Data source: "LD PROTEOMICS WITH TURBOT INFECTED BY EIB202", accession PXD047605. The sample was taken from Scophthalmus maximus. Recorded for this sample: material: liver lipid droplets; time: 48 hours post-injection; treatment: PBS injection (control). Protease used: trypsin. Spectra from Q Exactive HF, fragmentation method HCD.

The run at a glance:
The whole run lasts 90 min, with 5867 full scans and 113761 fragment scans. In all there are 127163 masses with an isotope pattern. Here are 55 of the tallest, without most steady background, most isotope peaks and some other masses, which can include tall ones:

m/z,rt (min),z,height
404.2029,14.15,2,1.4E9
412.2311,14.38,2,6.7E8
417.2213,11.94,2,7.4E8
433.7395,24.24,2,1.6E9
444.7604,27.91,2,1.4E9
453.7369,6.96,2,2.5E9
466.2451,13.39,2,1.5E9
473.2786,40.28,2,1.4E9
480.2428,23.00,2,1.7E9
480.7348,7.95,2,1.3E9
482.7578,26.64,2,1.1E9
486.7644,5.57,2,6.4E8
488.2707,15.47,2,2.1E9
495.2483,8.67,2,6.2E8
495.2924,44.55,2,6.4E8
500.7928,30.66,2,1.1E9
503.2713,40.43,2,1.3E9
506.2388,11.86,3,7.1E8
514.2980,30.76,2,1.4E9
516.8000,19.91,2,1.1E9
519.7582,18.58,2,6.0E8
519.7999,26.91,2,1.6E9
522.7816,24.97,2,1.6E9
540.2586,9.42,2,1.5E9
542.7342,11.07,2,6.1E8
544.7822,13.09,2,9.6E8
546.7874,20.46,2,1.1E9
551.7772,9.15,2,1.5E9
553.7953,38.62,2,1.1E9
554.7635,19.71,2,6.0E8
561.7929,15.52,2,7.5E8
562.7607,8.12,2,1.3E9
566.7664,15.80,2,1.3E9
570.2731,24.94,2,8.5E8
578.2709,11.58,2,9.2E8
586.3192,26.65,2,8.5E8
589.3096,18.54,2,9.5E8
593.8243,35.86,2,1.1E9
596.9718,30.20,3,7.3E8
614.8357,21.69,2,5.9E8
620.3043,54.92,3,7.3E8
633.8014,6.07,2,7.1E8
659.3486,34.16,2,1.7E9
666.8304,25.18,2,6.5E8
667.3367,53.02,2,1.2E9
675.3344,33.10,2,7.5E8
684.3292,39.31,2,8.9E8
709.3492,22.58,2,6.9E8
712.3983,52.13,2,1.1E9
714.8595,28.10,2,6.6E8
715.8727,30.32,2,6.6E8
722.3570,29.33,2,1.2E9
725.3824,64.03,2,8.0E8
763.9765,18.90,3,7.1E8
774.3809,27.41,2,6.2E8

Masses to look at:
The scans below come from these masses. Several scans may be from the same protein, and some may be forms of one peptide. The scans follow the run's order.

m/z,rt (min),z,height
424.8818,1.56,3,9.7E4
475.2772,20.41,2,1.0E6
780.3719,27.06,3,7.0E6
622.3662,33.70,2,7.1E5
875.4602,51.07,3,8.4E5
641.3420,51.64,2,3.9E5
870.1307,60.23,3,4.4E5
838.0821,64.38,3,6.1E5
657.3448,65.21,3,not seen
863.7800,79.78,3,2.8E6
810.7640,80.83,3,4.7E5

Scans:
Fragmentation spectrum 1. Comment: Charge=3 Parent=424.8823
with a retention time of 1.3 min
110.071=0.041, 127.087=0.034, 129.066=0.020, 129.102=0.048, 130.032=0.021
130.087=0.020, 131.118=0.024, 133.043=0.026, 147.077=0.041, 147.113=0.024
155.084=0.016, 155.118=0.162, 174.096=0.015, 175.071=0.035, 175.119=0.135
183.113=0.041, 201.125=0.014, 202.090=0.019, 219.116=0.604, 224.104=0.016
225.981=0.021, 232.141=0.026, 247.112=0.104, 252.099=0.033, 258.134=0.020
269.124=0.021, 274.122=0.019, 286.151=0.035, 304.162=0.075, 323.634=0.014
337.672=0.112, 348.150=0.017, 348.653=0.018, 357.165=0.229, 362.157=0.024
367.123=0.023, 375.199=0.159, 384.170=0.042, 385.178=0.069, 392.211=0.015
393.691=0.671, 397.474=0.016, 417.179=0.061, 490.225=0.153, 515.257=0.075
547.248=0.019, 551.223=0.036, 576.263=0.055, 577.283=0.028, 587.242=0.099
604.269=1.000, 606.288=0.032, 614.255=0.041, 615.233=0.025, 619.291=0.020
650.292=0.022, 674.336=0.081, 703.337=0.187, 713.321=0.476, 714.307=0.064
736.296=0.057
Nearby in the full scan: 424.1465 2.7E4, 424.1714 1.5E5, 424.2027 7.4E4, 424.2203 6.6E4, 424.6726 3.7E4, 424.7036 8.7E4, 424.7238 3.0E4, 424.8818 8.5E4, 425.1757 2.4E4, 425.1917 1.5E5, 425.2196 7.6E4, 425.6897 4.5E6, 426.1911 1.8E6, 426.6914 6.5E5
Interpreted peaks:
175.12 y1 +R
304.16 y2 +E
375.20 y3 +A
490.23 y4 +D
219.12 b2 +AF
392.21 b8²⁺
286.15 y2-H2O
110.07 imm. H
Potential peptides:
* AFVTVHGADAER 50%

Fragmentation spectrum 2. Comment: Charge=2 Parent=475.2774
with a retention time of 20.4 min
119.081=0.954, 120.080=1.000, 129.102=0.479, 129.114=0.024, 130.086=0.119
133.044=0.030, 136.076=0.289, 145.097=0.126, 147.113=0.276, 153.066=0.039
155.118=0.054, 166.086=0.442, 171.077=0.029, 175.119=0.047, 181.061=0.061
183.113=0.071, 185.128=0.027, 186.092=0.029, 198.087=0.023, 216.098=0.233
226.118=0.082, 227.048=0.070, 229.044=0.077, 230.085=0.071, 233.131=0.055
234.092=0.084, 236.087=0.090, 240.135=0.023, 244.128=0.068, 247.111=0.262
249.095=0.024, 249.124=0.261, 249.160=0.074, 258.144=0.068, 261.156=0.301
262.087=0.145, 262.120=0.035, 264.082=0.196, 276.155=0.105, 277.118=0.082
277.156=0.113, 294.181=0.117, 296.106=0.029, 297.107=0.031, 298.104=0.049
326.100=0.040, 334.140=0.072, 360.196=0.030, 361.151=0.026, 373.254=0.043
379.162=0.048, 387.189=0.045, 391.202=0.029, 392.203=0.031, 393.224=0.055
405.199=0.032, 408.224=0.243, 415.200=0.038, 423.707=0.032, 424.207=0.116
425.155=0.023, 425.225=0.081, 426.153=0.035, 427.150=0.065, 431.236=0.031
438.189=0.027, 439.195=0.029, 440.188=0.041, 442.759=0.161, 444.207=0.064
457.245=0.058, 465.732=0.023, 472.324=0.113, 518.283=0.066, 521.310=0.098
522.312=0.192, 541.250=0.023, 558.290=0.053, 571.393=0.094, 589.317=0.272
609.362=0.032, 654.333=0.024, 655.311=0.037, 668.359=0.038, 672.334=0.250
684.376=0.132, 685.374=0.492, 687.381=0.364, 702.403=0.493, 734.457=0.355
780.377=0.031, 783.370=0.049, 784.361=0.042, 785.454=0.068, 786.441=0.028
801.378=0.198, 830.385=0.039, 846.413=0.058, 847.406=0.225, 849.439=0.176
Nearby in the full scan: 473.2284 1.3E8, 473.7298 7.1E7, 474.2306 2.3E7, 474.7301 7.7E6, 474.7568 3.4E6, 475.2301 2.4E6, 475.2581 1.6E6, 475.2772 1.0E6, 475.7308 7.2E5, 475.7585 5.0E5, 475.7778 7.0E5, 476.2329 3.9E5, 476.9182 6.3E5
Interpreted peaks:
175.12 y1 +R
373.25 y3 +VV
472.32 y4 +V
571.39 y5 +V
734.46 y6 +Y
216.10 b2 +SQ
379.16 b3 +Y
198.09 b2-H2O
361.15 b3-H2O
129.11 imm. R
136.08 imm. Y
Potential peptides:
* SQYVVVVR 55%
Apparently also in the isolation window: VM[Oxidation]IALEEK [z=2] - y1 147.11, b2 247.11, y2 276.16, b3 360.20, y3 405.20, b4 431.24, y4 518.28, y5 589.32, y6 702.40, y7 849.44

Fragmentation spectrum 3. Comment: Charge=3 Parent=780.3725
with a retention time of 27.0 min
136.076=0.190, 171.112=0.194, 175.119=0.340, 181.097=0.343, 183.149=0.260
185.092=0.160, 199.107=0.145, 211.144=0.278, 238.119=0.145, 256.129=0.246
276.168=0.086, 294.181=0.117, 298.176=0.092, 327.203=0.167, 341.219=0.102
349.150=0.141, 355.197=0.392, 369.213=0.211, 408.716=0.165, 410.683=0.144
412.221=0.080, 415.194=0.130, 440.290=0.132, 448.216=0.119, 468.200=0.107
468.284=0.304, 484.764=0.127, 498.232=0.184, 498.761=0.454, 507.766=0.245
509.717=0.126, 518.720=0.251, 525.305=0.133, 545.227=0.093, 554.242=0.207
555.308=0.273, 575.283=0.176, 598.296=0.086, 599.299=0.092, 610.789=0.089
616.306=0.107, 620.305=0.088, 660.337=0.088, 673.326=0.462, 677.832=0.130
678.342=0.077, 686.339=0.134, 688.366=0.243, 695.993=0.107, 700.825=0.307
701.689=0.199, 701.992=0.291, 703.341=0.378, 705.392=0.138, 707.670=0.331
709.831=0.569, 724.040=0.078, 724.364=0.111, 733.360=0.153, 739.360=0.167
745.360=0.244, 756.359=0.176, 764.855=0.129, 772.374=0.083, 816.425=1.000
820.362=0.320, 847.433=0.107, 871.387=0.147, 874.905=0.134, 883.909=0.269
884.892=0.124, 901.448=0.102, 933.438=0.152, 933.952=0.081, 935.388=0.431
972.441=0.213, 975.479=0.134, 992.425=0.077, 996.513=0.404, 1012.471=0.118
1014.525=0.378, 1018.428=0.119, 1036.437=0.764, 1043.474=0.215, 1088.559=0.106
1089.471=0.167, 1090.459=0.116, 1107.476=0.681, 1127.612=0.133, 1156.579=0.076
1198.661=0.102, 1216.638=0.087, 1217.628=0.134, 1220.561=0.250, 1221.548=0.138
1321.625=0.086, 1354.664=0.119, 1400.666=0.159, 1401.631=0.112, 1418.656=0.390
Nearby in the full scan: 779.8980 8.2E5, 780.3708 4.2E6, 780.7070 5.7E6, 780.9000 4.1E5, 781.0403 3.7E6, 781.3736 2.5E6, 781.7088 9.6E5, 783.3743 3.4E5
Interpreted peaks:
175.12 y1 +R
598.30 y6
1107.48 y10
554.24 y10²⁺
1220.56 y11 +L
610.79 y11²⁺
660.34 y12²⁺ +V
276.17 b2 +KF
933.44 b7
1089.47 y10-H2O
1090.46 y10-NH3
745.36 y14-H2O²⁺
136.08 imm. Y
Potential peptides:
* KFTEYYTSVLC[Carbamidomethyl]FTTPGDGPR 25%

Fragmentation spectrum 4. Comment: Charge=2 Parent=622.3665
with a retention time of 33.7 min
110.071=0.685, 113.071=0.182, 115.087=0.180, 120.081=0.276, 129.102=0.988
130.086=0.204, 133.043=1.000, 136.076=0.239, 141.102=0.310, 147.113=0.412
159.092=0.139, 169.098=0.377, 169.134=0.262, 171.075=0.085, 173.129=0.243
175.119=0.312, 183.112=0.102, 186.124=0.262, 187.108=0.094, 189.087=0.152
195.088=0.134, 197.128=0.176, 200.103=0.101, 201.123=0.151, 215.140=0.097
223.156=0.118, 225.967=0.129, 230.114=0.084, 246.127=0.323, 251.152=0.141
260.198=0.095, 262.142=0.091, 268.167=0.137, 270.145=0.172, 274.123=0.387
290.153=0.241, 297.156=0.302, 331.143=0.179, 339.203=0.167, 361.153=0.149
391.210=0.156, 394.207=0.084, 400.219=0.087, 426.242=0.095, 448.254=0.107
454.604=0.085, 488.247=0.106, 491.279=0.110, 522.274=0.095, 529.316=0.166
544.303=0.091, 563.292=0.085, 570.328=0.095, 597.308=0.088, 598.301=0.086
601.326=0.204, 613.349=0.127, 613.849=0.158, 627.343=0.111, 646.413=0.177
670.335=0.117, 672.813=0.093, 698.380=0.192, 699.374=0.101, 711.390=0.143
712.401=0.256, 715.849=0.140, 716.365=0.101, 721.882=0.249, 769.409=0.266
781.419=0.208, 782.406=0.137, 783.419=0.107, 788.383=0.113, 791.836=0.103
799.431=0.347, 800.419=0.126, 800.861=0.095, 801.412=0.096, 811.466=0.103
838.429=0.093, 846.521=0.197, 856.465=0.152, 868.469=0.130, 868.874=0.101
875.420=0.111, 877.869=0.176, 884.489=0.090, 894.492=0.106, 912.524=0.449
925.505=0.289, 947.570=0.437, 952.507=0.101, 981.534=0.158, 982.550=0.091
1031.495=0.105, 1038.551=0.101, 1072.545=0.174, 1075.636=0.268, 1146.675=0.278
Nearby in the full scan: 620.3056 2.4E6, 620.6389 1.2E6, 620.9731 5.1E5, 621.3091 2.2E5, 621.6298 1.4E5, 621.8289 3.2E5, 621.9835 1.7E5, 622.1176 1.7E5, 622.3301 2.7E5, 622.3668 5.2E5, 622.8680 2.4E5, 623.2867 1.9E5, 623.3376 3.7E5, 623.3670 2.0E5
Interpreted peaks:
147.11 y1 +K
260.20 y2 +I
646.41 y6
846.52 y8 +SI
947.57 y9 +T
1075.64 y10 +Q
1146.68 y11 +A
169.10 b2 +PA
297.16 b3 +Q
699.37 b7
800.42 b8 +T
129.10 y1-H2O
130.09 y1-NH3
529.32 y10-H2O²⁺
782.41 b8-H2O
141.10 a2
613.85 parent-NH3²⁺
Potential peptides:
* PAQTSITTLAIK 99%

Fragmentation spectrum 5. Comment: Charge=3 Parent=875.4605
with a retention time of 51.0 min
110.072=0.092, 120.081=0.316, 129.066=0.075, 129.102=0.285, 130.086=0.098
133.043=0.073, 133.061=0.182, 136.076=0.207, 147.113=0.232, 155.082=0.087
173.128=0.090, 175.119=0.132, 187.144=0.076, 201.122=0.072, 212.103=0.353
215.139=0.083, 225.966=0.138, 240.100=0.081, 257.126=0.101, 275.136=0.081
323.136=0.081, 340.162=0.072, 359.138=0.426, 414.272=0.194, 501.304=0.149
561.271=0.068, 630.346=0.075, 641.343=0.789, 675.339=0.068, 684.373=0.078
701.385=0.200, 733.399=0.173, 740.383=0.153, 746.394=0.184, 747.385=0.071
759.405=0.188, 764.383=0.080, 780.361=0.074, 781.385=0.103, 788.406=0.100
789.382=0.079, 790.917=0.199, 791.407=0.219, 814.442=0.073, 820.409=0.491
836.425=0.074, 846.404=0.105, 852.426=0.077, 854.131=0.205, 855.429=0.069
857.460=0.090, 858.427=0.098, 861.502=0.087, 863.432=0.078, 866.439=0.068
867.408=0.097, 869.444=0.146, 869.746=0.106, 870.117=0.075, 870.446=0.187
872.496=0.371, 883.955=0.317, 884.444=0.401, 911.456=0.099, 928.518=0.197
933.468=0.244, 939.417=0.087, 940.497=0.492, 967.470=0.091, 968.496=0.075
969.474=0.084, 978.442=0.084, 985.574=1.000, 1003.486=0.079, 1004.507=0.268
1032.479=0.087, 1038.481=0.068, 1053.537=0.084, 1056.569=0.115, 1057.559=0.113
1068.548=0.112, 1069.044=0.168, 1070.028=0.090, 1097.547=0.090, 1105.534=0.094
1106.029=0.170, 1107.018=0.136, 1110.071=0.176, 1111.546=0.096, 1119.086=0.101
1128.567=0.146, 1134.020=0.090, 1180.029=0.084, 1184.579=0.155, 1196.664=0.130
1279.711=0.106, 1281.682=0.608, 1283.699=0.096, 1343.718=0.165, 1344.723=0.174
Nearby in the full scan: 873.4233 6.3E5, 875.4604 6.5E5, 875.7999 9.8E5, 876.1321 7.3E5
Interpreted peaks:
147.11 y1 +K
414.27 y4 +PAV
501.30 y5 +S
630.35 y6 +E
701.39 y7 +A
928.52 y9 +NL
1056.57 y10 +Q
1281.68 y13 +PGA
641.34 y13²⁺
820.41 y17²⁺
561.27 b5
759.41 b7 +VV
872.50 b8 +L
985.57 b9 +L
1196.66 b12 +PGG
1343.72 b13 +M[Oxidation]
129.10 y1-H2O
130.09 y1-NH3
1279.71 b13-CH4SO
740.38 b15-H2O²⁺
1053.54 b21-H2O²⁺
1097.55 b22-NH3²⁺
854.13 parent-CH4SO³⁺
212.10 int PGG
257.13 int GAQ
359.14 int PGGM[Oxidation]
136.08 imm. Y
1344.72 b13 M+1
Potential peptides:
* KGPYDVVLLPGGM[Oxidation]PGAQNLAESPAVK 99%

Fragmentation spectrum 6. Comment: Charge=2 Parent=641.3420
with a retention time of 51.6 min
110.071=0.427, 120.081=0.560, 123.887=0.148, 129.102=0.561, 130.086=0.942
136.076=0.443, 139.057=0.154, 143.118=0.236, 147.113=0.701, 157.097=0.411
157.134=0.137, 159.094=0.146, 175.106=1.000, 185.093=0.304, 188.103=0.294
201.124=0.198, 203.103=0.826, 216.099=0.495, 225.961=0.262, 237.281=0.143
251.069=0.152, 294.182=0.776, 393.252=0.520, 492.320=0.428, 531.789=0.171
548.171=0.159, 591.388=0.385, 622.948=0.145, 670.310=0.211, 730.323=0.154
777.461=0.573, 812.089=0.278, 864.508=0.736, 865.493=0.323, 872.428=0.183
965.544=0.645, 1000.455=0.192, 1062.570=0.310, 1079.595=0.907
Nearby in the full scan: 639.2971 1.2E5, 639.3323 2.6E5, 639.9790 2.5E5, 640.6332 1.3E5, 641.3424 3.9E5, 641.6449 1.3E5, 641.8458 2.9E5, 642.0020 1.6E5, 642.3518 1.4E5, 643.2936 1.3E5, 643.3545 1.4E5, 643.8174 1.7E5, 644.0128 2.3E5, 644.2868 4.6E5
Interpreted peaks:
147.11 y1 +K
294.18 y2 +F
393.25 y3 +V
492.32 y4 +V
591.39 y5 +V
777.46 y6 +W
864.51 y7 +S
965.54 y8 +T
1079.60 y9 +N
203.10 b2 +TT
129.10 y1-H2O
130.09 y1-NH3
1062.57 y9-NH3
531.79 y9-NH3²⁺
185.09 b2-H2O
872.43 b8-NH3
175.11 a2
188.10 int TN-CO
216.10 int TN
120.08 imm. F
159.09 imm. W
Potential peptides:
* TTNTSWVVVFK 90%

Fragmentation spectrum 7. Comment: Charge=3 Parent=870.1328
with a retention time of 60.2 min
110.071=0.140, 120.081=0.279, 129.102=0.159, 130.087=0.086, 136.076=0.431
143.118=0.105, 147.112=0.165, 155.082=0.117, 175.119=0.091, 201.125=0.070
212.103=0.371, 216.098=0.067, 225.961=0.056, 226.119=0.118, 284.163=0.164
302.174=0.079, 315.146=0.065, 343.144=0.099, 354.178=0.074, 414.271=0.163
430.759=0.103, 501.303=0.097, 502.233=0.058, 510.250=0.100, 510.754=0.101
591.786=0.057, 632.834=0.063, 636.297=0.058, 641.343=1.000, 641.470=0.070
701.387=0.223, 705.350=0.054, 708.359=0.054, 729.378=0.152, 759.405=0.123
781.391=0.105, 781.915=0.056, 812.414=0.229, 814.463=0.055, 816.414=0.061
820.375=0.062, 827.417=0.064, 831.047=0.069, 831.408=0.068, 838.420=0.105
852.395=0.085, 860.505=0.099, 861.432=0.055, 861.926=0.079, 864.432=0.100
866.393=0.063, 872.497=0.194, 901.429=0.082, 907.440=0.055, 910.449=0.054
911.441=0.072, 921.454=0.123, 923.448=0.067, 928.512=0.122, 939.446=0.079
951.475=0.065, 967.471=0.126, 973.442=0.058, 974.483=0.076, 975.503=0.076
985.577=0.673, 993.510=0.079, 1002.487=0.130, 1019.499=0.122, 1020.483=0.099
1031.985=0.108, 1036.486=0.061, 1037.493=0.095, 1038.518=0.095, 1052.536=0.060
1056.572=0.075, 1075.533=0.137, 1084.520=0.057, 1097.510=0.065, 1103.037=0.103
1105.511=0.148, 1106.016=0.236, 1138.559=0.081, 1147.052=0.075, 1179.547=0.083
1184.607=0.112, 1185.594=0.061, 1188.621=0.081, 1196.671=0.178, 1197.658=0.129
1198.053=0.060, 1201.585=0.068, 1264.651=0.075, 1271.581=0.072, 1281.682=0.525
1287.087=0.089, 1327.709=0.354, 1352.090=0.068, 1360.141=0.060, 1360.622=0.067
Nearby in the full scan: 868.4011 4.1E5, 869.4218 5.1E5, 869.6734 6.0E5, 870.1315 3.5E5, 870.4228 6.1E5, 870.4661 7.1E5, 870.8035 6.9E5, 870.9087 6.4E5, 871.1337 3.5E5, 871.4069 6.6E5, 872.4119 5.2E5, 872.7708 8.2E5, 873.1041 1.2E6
Compared with scan 5, this peptide measures about 15.98 Da lighter. The peaks in common include that scan's y1, y4, y5, y7, y9, y10, y13 and y13²⁺. Shifted by that mass, divided by the ion's charge: that scan's b13 to 1327.71, y17²⁺ to 812.41.
Interpreted peaks:
147.11 y1 +K
414.27 y4 +PAV
501.30 y5 +S
701.39 y7 +AE
814.46 y8 +L
928.51 y9 +N
1056.57 y10 +Q
1281.68 y13 +PGA
641.34 y13²⁺
812.41 y17²⁺
759.41 b7
872.50 b8 +L
985.58 b9 +L
1196.67 b12 +PGG
1327.71 b13 +M
129.10 y1-H2O
130.09 y1-NH3
1264.65 y13-NH3
632.83 y13-NH3²⁺
212.10 int PGG
226.12 int PGA
343.14 int PGGM
354.18 int PGAQ
136.08 imm. Y
Potential peptides:
* KGPYDVVLLPGGMPGAQNLAESPAVK 99%

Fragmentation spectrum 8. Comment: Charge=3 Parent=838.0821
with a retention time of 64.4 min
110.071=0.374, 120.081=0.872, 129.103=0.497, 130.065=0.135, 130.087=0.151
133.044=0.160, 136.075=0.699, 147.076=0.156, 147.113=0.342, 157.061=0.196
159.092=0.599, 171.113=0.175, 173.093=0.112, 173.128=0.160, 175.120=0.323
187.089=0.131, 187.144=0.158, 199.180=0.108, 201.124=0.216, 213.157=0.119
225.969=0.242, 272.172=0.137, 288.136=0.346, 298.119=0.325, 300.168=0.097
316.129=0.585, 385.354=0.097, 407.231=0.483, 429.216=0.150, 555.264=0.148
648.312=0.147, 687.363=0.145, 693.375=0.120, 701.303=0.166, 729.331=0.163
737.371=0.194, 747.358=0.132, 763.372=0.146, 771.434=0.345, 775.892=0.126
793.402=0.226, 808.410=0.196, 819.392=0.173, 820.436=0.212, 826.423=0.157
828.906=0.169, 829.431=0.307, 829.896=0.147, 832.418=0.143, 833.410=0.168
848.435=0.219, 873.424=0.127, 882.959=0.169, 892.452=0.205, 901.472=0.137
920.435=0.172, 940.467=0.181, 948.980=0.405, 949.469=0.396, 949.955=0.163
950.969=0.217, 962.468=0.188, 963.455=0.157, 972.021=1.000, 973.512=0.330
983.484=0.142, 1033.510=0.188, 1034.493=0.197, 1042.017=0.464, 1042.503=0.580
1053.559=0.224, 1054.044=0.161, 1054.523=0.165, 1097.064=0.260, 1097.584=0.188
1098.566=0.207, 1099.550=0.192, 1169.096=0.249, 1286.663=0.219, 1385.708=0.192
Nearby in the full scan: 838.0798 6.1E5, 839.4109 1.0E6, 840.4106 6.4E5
Interpreted peaks:
147.11 y1 +K
407.23 y3 +PY
771.43 y7
1286.66 y11
1385.71 y12 +V
693.38 y12²⁺
848.44 y14²⁺ +FY
948.98 y16²⁺ +NS
1042.02 y17²⁺ +W
1098.57 y18²⁺ +I
316.13 b2 +EW
429.22 b3 +I
729.33 b5 +WN
129.10 y1-H2O
130.09 y1-NH3
147.08 y2-NH3²⁺
882.96 y15-H2O²⁺
940.47 y16-NH3²⁺
1033.51 y17-NH3²⁺
298.12 b2-H2O
288.14 a2
120.08 imm. F
136.08 imm. Y
159.09 imm. W
Potential peptides:
* EWIWNSFYVEEEKPAPVPYK isolated at M+1 98%

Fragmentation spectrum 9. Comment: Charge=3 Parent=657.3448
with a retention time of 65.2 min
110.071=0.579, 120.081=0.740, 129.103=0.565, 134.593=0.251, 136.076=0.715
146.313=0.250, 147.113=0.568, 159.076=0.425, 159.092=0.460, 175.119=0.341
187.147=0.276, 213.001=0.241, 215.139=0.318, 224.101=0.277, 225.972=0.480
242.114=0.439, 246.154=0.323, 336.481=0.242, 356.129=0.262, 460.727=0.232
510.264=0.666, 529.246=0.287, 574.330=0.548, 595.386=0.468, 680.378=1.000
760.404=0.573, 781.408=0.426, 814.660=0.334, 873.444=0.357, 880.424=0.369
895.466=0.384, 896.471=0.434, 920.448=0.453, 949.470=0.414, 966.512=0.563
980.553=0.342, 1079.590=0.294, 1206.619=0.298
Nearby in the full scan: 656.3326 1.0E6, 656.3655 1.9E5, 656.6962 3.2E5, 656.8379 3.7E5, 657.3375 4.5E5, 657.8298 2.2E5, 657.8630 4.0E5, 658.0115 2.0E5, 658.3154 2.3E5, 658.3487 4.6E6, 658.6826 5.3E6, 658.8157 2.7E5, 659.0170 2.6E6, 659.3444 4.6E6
Interpreted peaks:
175.12 y1 +R
510.26 y4 +SFT
680.38 y6 +GI
781.41 y7 +T
895.47 y8 +N
966.51 y9 +A
1079.59 y10 +L
159.08 b2 +AS
949.47 y9-NH3
242.11 b3-H2O
873.44 b10-H2O
120.08 imm. F
896.47 y8 M+1
Potential peptides:
* ASTLSSAVSSLANTGISFTR 90%

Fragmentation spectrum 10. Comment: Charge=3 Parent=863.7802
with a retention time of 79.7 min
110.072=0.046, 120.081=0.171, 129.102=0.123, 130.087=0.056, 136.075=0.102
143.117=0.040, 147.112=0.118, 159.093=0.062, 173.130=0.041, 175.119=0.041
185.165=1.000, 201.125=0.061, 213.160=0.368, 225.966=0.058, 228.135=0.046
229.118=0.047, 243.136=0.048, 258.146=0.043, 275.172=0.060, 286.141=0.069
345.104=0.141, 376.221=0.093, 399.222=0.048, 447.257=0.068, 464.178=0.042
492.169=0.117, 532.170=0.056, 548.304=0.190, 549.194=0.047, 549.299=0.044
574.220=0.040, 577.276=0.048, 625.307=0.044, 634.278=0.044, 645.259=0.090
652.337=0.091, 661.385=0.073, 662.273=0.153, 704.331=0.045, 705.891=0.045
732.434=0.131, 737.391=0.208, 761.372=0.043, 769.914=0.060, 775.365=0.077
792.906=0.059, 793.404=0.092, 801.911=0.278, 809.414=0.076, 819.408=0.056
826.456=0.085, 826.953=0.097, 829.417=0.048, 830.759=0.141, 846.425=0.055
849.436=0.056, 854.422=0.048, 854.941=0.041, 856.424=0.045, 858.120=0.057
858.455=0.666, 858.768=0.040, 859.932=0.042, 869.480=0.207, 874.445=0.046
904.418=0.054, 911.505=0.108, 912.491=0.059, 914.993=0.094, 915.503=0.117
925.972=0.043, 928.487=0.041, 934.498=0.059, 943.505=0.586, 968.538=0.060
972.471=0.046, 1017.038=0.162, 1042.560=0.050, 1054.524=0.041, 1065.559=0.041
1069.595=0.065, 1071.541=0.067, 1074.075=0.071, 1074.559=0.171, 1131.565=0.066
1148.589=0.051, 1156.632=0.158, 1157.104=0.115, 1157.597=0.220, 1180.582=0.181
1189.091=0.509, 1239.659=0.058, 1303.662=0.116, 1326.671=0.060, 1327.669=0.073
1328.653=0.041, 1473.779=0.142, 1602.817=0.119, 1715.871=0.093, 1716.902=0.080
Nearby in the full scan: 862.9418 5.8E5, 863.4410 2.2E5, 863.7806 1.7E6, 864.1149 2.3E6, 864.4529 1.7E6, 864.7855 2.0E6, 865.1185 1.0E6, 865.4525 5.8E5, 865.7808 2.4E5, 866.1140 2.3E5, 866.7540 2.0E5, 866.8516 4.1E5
Interpreted peaks: nothing assigned
Potential peptides: unknown
Some peaks fit a peptide that may have been co-isolated: VINDNFGIIEGLM[Oxidation]STVHAITATQK [z=3] - y1 147.11, b2 213.16, y2 275.17, y3 376.22, y4 447.26, y5 548.30, y6 661.39, y8 869.48, y10 1069.60, y11 1156.63, y12 1303.66, y14 1473.78, y15 1602.82

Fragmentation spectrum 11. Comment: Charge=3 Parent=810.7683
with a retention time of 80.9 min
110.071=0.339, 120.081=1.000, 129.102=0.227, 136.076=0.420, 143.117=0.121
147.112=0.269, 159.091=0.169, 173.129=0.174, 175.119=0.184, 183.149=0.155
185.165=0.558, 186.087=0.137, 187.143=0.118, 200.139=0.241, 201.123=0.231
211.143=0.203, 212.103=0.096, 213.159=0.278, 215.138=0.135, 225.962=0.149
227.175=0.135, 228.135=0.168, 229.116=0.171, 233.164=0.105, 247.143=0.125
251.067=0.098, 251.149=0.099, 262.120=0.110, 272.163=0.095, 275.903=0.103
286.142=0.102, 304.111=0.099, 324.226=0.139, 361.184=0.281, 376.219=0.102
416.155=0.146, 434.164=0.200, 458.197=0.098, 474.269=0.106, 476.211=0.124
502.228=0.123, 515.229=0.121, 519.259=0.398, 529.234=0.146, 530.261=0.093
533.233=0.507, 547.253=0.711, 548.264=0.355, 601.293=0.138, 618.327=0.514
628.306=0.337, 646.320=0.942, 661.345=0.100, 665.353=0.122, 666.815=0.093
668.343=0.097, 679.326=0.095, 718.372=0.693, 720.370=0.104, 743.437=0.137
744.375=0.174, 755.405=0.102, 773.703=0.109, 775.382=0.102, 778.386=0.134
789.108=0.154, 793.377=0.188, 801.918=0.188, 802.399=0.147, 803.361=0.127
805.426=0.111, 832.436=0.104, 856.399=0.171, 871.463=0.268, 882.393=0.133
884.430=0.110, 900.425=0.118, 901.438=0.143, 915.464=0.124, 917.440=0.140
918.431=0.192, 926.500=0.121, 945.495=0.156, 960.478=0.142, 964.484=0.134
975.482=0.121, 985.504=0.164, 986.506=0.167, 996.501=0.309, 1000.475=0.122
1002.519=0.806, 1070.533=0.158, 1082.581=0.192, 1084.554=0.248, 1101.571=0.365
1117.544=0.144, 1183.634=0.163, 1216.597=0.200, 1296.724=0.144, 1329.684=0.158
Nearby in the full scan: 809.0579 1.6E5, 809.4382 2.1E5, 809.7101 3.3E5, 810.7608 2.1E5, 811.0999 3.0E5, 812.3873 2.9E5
Interpreted peaks:
147.11 y1 +K
376.22 y4 +GTA
548.26 y6 +GN[Deamidated]
661.35 y7 +I
718.37 y8 +G
945.50 y10 +NL
1002.52 y11 +G
1101.57 y12 +V
213.16 b2 +LV
744.38 b7
918.43 b9 +SS
1216.60 b12 +LAN
1329.68 b13 +L
129.10 y1-H2O
200.14 y2-H2O
201.12 y2-NH3
530.26 y6-H2O
985.50 y11-NH3
900.43 b9-H2O
1084.55 b11-H2O
185.17 a2
228.14 int GIG
304.11 int STD
986.51 y11-NH3 M+1
Potential peptides:
* LVSTDLDSSLANLVGNLGIGN[Deamidated]GTAK 90%

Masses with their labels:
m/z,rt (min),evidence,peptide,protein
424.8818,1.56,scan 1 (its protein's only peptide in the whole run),AFVTVHGADAER (uncertain),"fam185a, if the peptide is right (rests on one peptide)"
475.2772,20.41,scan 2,SQYVVVVR (uncertain),"Cadherin-5 (A0A2U9CDE4), if the peptide is right"
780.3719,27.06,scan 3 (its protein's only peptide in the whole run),KFTEYYTSVLC[Carbamidomethyl]FTTPGDGPR (only a guess),"Protein sidekick-2-like (A0A6A4SNV1), if the peptide is right (rests on one peptide)"
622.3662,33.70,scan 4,PAQTSITTLAIK,Cadherin-5 (A0A2U9CDE4)
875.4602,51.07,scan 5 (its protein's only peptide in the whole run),KGPYDVVLLPGGM[Oxidation]PGAQNLAESPAVK,park7 (rests on one peptide)
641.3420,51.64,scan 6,TTNTSWVVVFK,Phosphatidylinositol-binding clathrin assembly protein (A0A6A4T163)
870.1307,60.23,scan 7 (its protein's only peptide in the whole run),KGPYDVVLLPGGMPGAQNLAESPAVK,park7 (rests on one peptide)
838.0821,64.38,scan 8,EWIWNSFYVEEEKPAPVPYK isolated at M+1,Cadherin-5 (A0A2U9CDE4)
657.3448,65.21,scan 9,ASTLSSAVSSLANTGISFTR,Phosphatidylinositol-binding clathrin assembly protein (A0A6A4T163)
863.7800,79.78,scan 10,no label,-
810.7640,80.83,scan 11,LVSTDLDSSLANLVGNLGIGN[Deamidated]GTAK,Phosphatidylinositol-binding clathrin assembly protein (A0A6A4T163)

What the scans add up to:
- Scans 4 and 8: 2 peptides of Cadherin-5 (F2P81_020544, A0A2U9CDE4). These scans cover residues 55-74 and 562-573 of its 785 residues. Scan 2 may belong here too.
- Scans 6, 9 and 11: 3 peptides of Phosphatidylinositol-binding clathrin assembly protein (F2P81_009223, A0A6A4T163). These scans cover residues 67-77, 299-318 and 526-550 of its 2332 residues.